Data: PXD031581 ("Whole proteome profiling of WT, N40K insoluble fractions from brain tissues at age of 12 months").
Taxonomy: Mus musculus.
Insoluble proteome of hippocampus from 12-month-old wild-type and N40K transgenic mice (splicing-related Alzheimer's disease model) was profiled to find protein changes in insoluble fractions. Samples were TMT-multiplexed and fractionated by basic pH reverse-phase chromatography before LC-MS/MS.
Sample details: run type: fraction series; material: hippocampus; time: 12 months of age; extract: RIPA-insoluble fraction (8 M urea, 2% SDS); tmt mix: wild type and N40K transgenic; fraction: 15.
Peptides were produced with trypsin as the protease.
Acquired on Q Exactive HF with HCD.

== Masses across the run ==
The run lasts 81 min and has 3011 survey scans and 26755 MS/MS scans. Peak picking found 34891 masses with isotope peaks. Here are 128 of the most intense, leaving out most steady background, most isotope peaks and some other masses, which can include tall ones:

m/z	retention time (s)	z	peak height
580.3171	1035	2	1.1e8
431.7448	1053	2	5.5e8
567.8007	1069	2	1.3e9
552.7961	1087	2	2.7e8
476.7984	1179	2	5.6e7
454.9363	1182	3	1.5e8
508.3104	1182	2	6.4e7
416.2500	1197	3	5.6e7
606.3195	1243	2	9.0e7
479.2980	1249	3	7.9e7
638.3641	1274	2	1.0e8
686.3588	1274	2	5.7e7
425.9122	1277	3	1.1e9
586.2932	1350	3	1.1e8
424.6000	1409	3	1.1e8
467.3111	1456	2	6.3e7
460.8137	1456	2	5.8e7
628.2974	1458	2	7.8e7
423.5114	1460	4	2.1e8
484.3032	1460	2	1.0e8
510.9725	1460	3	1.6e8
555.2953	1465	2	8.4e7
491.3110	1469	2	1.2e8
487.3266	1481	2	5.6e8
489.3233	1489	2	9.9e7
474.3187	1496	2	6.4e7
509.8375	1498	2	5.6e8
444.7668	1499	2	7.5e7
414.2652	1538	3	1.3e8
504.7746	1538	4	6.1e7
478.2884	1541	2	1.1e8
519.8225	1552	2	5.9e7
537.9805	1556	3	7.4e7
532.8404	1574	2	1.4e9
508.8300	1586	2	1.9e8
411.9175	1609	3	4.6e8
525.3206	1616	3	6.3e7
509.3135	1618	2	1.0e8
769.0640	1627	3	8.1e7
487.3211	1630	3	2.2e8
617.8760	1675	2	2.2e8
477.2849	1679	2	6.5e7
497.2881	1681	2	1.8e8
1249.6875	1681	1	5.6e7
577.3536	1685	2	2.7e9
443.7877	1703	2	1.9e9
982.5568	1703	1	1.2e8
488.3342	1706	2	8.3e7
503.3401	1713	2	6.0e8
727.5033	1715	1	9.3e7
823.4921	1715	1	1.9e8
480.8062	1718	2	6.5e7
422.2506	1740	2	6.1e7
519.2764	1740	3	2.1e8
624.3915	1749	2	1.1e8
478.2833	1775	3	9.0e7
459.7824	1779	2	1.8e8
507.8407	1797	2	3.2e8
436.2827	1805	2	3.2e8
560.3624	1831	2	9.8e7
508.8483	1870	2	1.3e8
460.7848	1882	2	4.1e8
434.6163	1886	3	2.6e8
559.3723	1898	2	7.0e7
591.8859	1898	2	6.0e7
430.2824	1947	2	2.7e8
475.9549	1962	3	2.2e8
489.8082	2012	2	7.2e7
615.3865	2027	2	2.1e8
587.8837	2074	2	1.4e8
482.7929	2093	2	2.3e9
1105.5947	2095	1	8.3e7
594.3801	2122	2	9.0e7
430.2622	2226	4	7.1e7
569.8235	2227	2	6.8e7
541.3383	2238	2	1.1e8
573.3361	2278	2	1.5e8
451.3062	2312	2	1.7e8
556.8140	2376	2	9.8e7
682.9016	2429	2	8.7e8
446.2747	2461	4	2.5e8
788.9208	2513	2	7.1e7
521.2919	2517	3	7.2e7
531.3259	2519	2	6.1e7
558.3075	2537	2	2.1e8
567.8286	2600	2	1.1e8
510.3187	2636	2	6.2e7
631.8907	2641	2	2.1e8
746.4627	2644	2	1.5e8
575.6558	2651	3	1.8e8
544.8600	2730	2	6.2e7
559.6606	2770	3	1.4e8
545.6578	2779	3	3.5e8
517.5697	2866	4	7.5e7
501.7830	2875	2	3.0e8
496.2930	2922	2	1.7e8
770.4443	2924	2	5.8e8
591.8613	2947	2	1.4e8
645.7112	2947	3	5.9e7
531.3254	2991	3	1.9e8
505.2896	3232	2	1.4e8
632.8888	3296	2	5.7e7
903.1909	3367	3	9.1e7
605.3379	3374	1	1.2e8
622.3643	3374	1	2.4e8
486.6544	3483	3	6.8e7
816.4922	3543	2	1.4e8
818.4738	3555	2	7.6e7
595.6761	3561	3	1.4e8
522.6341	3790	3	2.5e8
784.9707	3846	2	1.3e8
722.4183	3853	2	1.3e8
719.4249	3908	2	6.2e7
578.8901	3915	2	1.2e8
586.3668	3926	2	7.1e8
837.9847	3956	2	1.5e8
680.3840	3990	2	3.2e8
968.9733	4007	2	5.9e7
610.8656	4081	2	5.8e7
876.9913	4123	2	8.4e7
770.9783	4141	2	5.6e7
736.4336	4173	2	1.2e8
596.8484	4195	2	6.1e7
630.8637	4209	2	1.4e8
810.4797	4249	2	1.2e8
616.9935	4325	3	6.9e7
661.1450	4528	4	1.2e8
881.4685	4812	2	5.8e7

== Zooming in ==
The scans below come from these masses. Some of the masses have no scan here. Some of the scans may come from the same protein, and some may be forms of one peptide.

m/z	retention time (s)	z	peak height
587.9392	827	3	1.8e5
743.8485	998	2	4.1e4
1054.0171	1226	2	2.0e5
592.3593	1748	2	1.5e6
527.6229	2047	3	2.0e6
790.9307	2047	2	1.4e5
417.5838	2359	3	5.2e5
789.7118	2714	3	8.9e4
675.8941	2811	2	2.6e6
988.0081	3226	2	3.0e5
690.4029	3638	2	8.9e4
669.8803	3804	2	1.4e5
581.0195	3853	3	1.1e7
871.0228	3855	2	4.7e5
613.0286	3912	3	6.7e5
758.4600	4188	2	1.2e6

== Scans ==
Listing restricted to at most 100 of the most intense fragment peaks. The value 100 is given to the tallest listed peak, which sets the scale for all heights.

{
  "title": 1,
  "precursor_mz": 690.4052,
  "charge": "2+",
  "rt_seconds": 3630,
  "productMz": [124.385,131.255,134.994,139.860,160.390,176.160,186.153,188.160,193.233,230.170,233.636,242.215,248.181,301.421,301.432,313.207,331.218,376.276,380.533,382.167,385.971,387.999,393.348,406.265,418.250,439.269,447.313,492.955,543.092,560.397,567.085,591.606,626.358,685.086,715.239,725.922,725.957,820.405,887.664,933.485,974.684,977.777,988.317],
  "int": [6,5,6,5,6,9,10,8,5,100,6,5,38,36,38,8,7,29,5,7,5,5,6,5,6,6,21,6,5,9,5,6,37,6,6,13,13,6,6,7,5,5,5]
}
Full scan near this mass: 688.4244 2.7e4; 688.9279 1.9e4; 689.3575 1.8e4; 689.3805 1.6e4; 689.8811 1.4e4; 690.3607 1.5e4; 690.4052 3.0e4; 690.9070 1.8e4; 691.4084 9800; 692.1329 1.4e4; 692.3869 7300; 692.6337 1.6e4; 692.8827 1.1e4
What each peak is: 376.276: y1, 447.313: y2, 560.397: y3, 331.218: b1, 418.250: b2, 820.405: b5, 933.485: b6, 230.170: cleaved tag
Interpretation: [TMT6plex]-TSWSELAK[TMT6plex]
Estimated confidence: 98%
From: WD repeat-containing protein 19 (Wdr19, Q3UGF1)

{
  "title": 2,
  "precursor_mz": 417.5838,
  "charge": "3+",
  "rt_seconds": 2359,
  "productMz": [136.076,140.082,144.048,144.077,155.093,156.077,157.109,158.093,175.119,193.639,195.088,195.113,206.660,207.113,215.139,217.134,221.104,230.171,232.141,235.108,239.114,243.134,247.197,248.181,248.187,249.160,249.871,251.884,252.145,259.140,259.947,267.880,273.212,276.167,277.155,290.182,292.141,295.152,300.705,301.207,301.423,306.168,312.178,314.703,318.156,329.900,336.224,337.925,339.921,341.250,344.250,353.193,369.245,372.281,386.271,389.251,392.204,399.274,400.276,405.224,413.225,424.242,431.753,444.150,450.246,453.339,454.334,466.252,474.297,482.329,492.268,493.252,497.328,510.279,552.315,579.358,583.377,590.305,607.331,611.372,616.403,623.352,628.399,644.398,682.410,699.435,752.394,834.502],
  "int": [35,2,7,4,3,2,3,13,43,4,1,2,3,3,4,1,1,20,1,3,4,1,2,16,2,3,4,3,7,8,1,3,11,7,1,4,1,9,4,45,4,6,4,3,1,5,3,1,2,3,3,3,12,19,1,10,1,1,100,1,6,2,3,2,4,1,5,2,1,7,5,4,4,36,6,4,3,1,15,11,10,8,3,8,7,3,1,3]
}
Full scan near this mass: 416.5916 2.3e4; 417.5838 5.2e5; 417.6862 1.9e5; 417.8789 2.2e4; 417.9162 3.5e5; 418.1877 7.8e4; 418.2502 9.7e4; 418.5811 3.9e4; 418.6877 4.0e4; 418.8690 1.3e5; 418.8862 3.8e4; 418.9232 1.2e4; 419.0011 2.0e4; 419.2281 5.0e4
What each peak is: 175.119: y1, 276.167: y2, 389.251: y3, 552.315: y4, 623.352: y5, 312.178: y5++, 752.394: y6, 386.271: b1, 193.639: b1++, 628.399: b3, 314.703: b3++, 699.435: b4, 431.753: b5++, 157.109: y1-H2O, 158.093: y1-NH3, 259.140: y2-NH3, 424.242: y7-H2O++, 482.329: b2-NH3, 611.372: b3-NH3, 682.410: b4-NH3, 136.076: immonium Y, 230.171: cleaved tag
Interpretation: [TMT6plex]-RLEAYLTR
Estimated confidence: 90%
From: Nestin (Nes, Q6P5H2)
Probable co-eluting peptide: [TMT6plex]-AVPFPPTHR/3 at m/z 417.58, with 400.276: b2, 413.225: y3, 497.328: b3, 510.279: y4, 607.331: y5, 644.398: b4

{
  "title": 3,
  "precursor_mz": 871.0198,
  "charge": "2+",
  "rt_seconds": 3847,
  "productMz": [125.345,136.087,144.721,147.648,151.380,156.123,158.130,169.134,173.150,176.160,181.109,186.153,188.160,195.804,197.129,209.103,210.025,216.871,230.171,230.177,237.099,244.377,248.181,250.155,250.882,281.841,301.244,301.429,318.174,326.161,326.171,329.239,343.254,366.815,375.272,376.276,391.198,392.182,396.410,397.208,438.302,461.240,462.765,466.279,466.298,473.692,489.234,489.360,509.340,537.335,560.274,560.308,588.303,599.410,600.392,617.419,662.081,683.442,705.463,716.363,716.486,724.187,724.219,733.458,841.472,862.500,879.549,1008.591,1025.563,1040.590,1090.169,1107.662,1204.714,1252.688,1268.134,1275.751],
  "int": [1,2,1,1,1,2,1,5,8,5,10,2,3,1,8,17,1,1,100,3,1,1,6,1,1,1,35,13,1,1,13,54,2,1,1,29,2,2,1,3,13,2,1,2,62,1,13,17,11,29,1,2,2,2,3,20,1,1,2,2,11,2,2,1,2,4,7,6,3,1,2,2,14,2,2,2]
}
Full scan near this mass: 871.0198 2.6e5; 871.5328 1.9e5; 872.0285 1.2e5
What each peak is: 376.276: y1, 489.360: y2, 617.419: y3, 716.486: y4, 879.549: y5, 1008.591: y6, 1107.662: y7, 1204.714: y8, 1275.751: y9, 329.239: b1, 466.298: b2, 537.335: b3, 733.458: b5, 862.500: b6, 1025.563: b7, 1252.688: b9, 599.410: y3-H2O, 600.392: y3-NH3, 301.244: a1, 438.302: a2, 509.340: a3, 705.463: a5, 169.134: PV-CO internal, 181.109: HA-CO internal, 197.129: PV internal, 209.103: HA internal, 326.171: PVE internal, 391.198: YVQ internal, 392.182: VEY internal, 397.208: APVE internal, 489.234: PVEY internal, 588.303: PVEYV internal, 716.363: PVEYVQ internal, 230.171: cleaved tag
Interpretation: [TMT6plex]-VHAPVEYVQIK[TMT6plex]
Estimated confidence: 90%
From: Gag protein (gag, Q7TQ39)

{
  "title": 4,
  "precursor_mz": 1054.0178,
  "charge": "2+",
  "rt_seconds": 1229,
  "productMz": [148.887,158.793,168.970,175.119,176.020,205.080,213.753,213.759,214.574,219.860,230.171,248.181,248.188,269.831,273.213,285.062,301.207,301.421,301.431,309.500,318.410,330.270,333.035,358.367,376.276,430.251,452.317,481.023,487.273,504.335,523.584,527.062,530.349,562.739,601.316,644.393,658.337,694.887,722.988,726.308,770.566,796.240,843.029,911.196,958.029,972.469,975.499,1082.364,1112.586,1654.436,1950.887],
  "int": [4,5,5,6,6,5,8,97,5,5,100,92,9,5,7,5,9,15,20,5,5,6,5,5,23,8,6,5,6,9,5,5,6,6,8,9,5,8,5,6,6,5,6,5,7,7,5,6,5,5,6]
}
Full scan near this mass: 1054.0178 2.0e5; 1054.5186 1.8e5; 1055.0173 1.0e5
What each peak is: 376.276: y1, 504.335: y2, 301.207: b1, 430.251: b2, 487.273: b3, 601.316: b4, 658.337: b5, 273.213: a1, 230.171: cleaved tag
Interpretation: [TMT6plex]-AEGNGPSEQC[Carbamidomethyl]GGTEQK[TMT6plex]
Estimated confidence: 85%
From: NHS-like protein 1 (Nhsl1, Q8CAF4)

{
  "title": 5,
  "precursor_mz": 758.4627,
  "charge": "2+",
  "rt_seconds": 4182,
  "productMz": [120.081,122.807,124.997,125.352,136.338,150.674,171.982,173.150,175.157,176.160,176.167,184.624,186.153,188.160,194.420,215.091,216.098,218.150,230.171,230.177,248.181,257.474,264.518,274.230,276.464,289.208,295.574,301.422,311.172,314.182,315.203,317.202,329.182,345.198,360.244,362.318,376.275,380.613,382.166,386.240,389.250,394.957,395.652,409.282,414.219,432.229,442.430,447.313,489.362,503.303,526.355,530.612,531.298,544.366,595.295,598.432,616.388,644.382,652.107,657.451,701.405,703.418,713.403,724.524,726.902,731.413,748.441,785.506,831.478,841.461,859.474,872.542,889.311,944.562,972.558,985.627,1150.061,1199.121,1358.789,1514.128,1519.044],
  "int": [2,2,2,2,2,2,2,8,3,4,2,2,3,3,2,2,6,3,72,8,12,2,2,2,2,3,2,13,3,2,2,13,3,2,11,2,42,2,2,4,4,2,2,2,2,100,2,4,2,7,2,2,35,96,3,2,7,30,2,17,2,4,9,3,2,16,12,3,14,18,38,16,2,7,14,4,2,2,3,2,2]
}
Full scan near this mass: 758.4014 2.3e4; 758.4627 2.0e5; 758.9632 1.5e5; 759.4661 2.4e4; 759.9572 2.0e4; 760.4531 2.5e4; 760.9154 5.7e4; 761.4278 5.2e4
What each peak is: 376.275: y1, 447.313: y2, 544.366: y3, 657.451: y4, 785.506: y5, 872.542: y6, 985.627: y7, 317.202: b1, 432.229: b2, 531.298: b3, 644.382: b4, 731.413: b5, 859.474: b6, 972.558: b7, 526.355: y3-H2O, 414.219: b2-H2O, 713.403: b5-H2O, 841.461: b6-H2O, 289.208: a1, 503.303: a3, 616.388: a4, 703.418: a5, 831.478: a6, 944.562: a7, 216.098: SQ internal, 311.172: LSQ-H2O internal, 329.182: LSQ internal, 230.171: cleaved tag
Interpretation: [TMT6plex]-SDVLSQLPAK[TMT6plex]
Estimated confidence: 99%
From: SWI/SNF-related matrix-associated actin-dependent regulator of chromatin subfamily A-like protein 1 (Smarcal1, Q8BJL0)

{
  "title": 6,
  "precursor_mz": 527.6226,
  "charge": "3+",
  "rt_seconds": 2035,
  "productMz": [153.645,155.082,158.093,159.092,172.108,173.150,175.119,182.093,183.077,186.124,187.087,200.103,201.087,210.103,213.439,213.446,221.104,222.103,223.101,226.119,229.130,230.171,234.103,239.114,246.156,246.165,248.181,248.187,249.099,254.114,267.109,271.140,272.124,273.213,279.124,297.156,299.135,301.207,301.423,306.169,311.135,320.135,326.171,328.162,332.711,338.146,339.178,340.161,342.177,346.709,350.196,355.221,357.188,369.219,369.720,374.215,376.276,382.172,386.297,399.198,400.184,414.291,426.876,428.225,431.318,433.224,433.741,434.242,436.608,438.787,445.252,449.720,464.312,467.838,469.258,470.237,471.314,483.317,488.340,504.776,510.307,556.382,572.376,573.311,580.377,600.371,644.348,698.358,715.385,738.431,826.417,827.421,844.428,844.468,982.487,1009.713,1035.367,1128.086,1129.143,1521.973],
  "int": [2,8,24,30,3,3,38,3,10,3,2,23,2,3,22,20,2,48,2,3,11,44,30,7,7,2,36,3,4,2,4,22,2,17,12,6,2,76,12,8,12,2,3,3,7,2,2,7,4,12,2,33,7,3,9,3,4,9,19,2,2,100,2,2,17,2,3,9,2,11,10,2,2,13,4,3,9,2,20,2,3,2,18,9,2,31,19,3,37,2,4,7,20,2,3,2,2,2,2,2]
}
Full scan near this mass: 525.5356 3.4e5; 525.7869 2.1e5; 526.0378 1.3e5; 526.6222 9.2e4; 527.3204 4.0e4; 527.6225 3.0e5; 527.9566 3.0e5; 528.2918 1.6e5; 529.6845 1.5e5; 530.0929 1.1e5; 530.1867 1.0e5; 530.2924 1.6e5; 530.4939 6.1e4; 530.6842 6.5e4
What each peak is: 175.119: y1, 246.156: y2, 374.215: y3, 445.252: y4, 573.311: y5, 644.348: y6, 715.385: y7, 844.428: y8, 301.207: b1, 414.291: b2, 600.371: b3, 369.219: b4++, 433.741: b5++, 469.258: b6++, 504.776: b7++, 158.093: y1-NH3, 229.130: y2-NH3, 357.188: y3-NH3, 428.225: y4-NH3, 698.358: y7-NH3, 826.417: y8-H2O, 273.213: a1, 386.297: a2, 572.376: a3, 172.108: AQ-CO internal, 183.077: EA-H2O internal, 200.103: AQ internal, 201.087: EA internal, 239.114: HE-CO internal, 249.099: HE-H2O internal, 254.114: EAA-H2O internal, 267.109: HE internal, 271.140: AAQ internal, 272.124: EAA internal, 320.135: HEA-H2O internal, 328.162: QAQ internal, 338.146: HEA internal, 342.177: AAQA internal, 399.198: AQAQ internal, 400.184: EAAQ internal, 159.092: immonium W, 230.171: cleaved tag
Interpretation: [TMT6plex]-ALWHEAAQAQAR
Estimated confidence: 99%
From: Gag protein (gag, Q7TQ39)

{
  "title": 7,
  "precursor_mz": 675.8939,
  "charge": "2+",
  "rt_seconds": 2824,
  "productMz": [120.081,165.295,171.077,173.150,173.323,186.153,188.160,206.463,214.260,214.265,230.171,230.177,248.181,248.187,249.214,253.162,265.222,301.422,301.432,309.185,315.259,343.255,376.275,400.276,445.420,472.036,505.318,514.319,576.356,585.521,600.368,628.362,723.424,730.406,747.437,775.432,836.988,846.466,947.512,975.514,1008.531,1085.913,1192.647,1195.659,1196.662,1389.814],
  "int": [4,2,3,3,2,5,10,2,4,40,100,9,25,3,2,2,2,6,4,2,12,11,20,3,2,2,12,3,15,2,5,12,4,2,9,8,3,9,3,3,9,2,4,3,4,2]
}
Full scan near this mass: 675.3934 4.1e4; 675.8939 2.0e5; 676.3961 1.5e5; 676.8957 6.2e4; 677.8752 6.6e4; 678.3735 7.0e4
What each peak is: 376.275: y1, 505.318: y2, 576.356: y3, 723.424: y4, 1008.531: y7, 343.255: b1, 400.276: b2, 514.319: b3, 628.362: b4, 775.432: b5, 846.466: b6, 975.514: b7, 315.259: a1, 600.368: a4, 747.437: a5, 947.512: a7, 120.081: immonium F, 230.171: cleaved tag
Interpretation: [TMT6plex]-LGNNFAEK[TMT6plex]
Estimated confidence: 99%
From: Neuronal vesicle trafficking-associated protein 1 (Nsg1, Q62092)

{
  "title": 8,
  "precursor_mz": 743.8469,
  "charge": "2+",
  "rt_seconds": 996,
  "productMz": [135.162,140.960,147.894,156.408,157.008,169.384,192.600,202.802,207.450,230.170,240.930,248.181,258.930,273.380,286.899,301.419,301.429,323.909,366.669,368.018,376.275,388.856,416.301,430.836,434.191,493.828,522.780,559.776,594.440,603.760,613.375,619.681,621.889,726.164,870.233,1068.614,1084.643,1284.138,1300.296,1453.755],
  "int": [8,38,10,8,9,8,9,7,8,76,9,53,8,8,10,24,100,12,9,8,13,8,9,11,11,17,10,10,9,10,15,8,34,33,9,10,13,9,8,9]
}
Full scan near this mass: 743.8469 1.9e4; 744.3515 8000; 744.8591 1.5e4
What each peak is: none made
Interpretation: unknown

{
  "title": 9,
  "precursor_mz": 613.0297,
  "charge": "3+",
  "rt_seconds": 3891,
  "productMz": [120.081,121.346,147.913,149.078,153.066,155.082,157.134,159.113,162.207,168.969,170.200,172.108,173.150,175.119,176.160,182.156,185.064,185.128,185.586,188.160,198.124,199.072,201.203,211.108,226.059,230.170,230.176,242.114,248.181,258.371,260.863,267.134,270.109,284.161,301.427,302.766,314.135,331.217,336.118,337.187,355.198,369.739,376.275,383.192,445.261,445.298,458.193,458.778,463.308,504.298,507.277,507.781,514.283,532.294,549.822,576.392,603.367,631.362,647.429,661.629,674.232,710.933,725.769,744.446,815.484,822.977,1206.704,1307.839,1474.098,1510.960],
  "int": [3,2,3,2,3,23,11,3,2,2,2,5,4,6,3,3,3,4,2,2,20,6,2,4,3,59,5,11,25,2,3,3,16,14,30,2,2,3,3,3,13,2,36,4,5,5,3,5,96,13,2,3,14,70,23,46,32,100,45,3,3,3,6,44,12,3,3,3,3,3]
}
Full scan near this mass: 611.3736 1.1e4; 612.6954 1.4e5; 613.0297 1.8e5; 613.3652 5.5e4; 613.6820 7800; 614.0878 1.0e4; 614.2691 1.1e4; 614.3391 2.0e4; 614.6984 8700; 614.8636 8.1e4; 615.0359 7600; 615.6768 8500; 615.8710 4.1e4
What each peak is: 376.275: y1, 463.308: y2, 576.392: y3, 647.429: y4, 1206.704: y9, 331.217: b1, 445.261: b2, 532.294: b3, 631.362: b4, 744.446: b5, 815.484: b6, 445.298: y2-H2O, 514.283: b3-H2O, 504.298: a3, 603.367: a4, 157.134: IA-CO internal, 185.128: IA internal, 230.170: cleaved tag
Interpretation: [TMT6plex]-TNSVIAM[Oxidation]DLAISK[TMT6plex]
Estimated confidence: 90%
From: Nidogen-1 (Nid1, P10493)

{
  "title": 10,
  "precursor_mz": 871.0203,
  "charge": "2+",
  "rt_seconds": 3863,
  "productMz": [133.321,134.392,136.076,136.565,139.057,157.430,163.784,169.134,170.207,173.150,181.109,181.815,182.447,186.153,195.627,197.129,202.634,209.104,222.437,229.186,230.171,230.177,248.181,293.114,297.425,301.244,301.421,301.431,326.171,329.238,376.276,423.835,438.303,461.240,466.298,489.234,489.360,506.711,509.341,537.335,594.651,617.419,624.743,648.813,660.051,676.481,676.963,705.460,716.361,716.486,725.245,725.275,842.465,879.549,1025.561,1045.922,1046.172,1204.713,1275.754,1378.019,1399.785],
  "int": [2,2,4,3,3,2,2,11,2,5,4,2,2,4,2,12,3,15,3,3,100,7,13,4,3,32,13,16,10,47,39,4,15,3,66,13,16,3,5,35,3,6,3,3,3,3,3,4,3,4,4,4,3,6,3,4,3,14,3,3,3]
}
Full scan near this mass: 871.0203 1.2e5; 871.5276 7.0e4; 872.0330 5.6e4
Same precursor as scan 3 and at about the same time. The peaks in common include that scan's b7, y1, y2, y3, y4, y5, y8 and y9.
What each peak is: 376.276: y1, 489.360: y2, 617.419: y3, 716.486: y4, 879.549: y5, 1204.713: y8, 1275.754: y9, 329.238: b1, 466.298: b2, 537.335: b3, 1025.561: b7, 301.244: a1, 438.303: a2, 509.341: a3, 169.134: PV-CO internal, 181.109: HA-CO internal, 197.129: PV internal, 209.104: HA internal, 293.114: EY internal, 326.171: PVE internal, 489.234: PVEY internal, 716.361: PVEYVQ internal, 136.076: immonium Y, 230.171: cleaved tag
Interpretation: [TMT6plex]-VHAPVEYVQIK[TMT6plex]
Estimated confidence: 90%
From: Gag protein (gag, Q7TQ39)

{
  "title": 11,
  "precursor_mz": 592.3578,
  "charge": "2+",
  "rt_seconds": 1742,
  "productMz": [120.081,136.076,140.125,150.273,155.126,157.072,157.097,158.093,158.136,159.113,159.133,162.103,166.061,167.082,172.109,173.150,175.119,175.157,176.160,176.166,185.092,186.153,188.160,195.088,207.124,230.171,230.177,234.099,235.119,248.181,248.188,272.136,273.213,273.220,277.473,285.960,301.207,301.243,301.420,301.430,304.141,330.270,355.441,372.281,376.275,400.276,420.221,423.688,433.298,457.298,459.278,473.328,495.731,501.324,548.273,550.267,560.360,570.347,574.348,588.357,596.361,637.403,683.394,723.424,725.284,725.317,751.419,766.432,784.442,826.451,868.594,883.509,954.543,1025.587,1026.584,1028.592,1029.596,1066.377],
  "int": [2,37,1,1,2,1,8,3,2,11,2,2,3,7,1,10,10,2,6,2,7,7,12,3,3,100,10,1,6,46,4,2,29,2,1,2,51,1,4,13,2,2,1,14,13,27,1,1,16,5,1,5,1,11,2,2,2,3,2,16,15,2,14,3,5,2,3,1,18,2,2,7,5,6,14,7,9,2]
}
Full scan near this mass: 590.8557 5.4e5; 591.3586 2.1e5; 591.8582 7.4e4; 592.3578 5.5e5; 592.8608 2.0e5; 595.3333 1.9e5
What each peak is: 376.275: y1, 433.298: y2, 596.361: y3, 683.394: y4, 784.442: y5, 883.509: y6, 301.207: b1, 400.276: b2, 501.324: b3, 588.357: b4, 751.419: b5, 766.432: y5-H2O, 570.347: b4-H2O, 273.213: a1, 372.281: a2, 473.328: a3, 560.360: a4, 723.424: a5, 136.076: immonium Y, 230.171: cleaved tag
Interpretation: [TMT6plex]-AVTSYGK[TMT6plex]
Estimated confidence: 99%
From: Nidogen-1 (Nid1, P10493)

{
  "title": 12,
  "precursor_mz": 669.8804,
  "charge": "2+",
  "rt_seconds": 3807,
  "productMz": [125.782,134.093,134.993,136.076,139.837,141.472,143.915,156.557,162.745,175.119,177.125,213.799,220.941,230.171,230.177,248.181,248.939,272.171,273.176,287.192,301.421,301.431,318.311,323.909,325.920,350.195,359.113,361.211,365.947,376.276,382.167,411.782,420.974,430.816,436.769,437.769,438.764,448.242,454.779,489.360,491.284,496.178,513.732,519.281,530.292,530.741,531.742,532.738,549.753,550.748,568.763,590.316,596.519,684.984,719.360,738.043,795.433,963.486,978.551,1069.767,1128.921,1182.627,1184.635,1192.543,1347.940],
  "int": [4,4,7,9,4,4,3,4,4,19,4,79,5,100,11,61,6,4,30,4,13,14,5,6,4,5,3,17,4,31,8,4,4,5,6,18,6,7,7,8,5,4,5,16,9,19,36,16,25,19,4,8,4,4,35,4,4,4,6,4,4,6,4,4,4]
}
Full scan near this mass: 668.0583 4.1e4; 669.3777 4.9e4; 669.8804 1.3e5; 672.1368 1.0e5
What each peak is: 376.276: y1, 489.360: y2, 978.551: y7, 361.211: b1, 448.242: b2, 519.281: b3, 590.316: b4, 719.360: b5, 963.486: b7, 491.284: a3, 230.171: cleaved tag
Interpretation: [TMT6plex]-MSAAEMLK[TMT6plex]
Estimated confidence: 99%
From: NHS-like protein 1 (Nhsl1, Q8CAF4)

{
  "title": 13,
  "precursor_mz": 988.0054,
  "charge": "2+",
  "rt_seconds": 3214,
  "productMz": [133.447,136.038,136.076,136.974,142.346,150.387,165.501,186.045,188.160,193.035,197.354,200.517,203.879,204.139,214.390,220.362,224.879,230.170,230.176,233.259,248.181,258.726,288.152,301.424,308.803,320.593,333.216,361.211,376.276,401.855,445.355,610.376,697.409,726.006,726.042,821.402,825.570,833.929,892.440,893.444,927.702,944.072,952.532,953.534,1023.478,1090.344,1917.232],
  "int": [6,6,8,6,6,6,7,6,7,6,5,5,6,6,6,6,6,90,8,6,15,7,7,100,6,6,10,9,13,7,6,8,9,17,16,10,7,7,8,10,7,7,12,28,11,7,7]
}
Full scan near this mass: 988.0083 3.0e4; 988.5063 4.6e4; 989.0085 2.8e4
What each peak is: 376.276: y1, 610.376: y3, 697.409: y4, 952.532: y7, 361.211: b1, 821.402: b6, 892.440: b7, 1023.478: b8, 333.216: a1, 230.170: cleaved tag
Interpretation: [TMT6plex]-MQSTGSAMPASSSFK[TMT6plex]
Estimated confidence: 99%
From: Centrosomal protein of 170 kDa (Cep170, Q6A065)

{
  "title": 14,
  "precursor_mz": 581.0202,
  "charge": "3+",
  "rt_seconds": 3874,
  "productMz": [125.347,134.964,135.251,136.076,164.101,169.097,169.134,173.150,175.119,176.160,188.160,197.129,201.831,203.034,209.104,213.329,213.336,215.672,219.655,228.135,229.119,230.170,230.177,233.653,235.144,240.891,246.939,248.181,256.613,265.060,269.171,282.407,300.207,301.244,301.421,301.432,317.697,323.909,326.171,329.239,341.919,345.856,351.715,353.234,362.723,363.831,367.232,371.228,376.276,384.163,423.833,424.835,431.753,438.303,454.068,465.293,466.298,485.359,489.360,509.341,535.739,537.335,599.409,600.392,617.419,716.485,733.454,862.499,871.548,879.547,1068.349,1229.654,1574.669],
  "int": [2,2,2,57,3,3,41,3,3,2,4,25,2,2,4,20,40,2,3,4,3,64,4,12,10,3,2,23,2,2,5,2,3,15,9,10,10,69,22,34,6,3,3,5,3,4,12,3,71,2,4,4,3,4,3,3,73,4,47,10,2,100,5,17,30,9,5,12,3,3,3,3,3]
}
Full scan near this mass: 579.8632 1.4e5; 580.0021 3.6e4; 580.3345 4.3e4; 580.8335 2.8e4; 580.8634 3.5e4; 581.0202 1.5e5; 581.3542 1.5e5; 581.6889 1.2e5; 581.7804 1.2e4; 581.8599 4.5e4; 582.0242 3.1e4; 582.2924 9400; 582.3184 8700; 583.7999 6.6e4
Same neutral mass as scan 10, at another charge and at about the same time. The peaks in common include scan 10's b1, b2, b3, y1, y2, y3, y4 and y5.
What each peak is: 376.276: y1, 489.360: y2, 617.419: y3, 716.485: y4, 879.547: y5, 329.239: b1, 466.298: b2, 233.653: b2++, 537.335: b3, 269.171: b3++, 317.697: b4++, 733.454: b5, 367.232: b5++, 862.499: b6, 431.753: b6++, 599.409: y3-H2O, 600.392: y3-NH3, 301.244: a1, 438.303: a2, 509.341: a3, 169.097: AP internal, 169.134: PV-CO internal, 197.129: PV internal, 209.104: HA internal, 228.135: VQ internal, 229.119: VE internal, 326.171: PVE internal, 136.076: immonium Y, 230.170: cleaved tag
Interpretation: [TMT6plex]-VHAPVEYVQIK[TMT6plex]
Estimated confidence: 99%
From: Gag protein (gag, Q7TQ39)

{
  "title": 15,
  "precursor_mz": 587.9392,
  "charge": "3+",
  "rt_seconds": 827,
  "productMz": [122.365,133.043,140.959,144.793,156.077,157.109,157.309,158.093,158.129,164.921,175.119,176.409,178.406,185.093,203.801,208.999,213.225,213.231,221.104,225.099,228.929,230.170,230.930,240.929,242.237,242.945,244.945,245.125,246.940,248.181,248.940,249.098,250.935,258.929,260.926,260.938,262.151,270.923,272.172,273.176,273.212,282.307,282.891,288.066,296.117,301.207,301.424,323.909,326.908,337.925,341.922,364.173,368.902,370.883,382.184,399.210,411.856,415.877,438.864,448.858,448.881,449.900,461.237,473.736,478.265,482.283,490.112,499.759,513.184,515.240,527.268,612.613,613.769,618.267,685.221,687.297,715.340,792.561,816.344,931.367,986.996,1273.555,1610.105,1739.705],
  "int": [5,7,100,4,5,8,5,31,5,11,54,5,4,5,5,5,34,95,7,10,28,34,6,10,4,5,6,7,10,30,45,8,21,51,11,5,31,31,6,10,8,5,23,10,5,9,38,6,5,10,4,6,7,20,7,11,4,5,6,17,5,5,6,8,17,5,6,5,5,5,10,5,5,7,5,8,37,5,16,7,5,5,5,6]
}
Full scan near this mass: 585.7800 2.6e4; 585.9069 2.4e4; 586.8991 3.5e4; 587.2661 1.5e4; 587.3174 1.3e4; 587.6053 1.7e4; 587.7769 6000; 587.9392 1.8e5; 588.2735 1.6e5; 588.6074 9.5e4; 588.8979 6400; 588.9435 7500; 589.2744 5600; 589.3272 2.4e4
What each peak is: 175.119: y1, 262.151: y2, 399.210: y3, 527.268: y4, 687.297: y5, 816.344: y6, 931.367: y7, 301.207: b1, 461.237: b2, 473.736: b6++, 618.267: b8++, 157.109: y1-H2O, 158.093: y1-NH3, 245.125: y2-NH3, 382.184: y3-NH3, 715.340: b4-NH3, 273.212: a1, 513.184: C[Carbamidomethyl]QHS internal, 133.043: immonium C(cam), 230.170: cleaved tag
Interpretation: [TMT6plex]-AC[Carbamidomethyl]RDVDEC[Carbamidomethyl]QHSR
Estimated confidence: 99%
From: Nidogen-1 (Nid1, P10493)

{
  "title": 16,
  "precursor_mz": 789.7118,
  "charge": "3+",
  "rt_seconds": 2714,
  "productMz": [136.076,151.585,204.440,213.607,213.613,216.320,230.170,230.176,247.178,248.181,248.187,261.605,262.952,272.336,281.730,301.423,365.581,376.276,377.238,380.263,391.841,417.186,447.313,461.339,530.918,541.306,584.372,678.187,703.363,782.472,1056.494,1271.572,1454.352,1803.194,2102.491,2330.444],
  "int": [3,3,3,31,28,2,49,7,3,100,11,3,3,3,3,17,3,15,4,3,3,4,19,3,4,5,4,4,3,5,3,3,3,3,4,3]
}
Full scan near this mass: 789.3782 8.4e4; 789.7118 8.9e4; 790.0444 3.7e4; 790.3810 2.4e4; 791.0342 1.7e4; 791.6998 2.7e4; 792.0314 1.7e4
What each peak is: none made
Interpretation: unassigned

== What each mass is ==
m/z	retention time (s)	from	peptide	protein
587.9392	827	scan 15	[TMT6plex]-AC[Carbamidomethyl]RDVDEC[Carbamidomethyl]QHSR	Nid1
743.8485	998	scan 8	unassigned	-
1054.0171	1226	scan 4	[TMT6plex]-AEGNGPSEQC[Carbamidomethyl]GGTEQK[TMT6plex]	Nhsl1
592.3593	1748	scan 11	[TMT6plex]-AVTSYGK[TMT6plex]	Nid1
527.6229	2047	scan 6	[TMT6plex]-ALWHEAAQAQAR	gag
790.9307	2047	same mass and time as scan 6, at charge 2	[TMT6plex]-ALWHEAAQAQAR	gag
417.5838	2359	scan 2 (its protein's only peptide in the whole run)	[TMT6plex]-RLEAYLTR	Nes (rests on one peptide)
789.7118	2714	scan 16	unassigned	-
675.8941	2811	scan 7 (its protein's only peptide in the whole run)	[TMT6plex]-LGNNFAEK[TMT6plex]	Nsg1 (rests on one peptide)
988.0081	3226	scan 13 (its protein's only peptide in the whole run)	[TMT6plex]-MQSTGSAMPASSSFK[TMT6plex]	Cep170 (rests on one peptide)
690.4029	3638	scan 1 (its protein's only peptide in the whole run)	[TMT6plex]-TSWSELAK[TMT6plex]	Wdr19 (rests on one peptide)
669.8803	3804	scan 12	[TMT6plex]-MSAAEMLK[TMT6plex]	Nhsl1
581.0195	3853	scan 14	[TMT6plex]-VHAPVEYVQIK[TMT6plex]	gag
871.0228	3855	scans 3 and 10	[TMT6plex]-VHAPVEYVQIK[TMT6plex]	gag
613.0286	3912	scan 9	[TMT6plex]-TNSVIAM[Oxidation]DLAISK[TMT6plex]	Nid1
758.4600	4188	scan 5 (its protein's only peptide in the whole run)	[TMT6plex]-SDVLSQLPAK[TMT6plex]	Smarcal1 (rests on one peptide)

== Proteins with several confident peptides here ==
- Scans 3, 6, 10 and 14: 2 peptides of Gag protein (gag, Q7TQ39). These scans cover residues 247-257 and 309-320 of its 586 residues.
- Scans 4 and 12: 2 peptides of NHS-like protein 1 (Nhsl1, Q8CAF4). These scans cover residues 1427-1434 and 1571-1586 of its 1587 residues.
- Scans 9, 11 and 15: 3 peptides of Nidogen-1 (Nid1, P10493). These scans cover residues 797-808, 1153-1159 and 1168-1180 of its 1245 residues.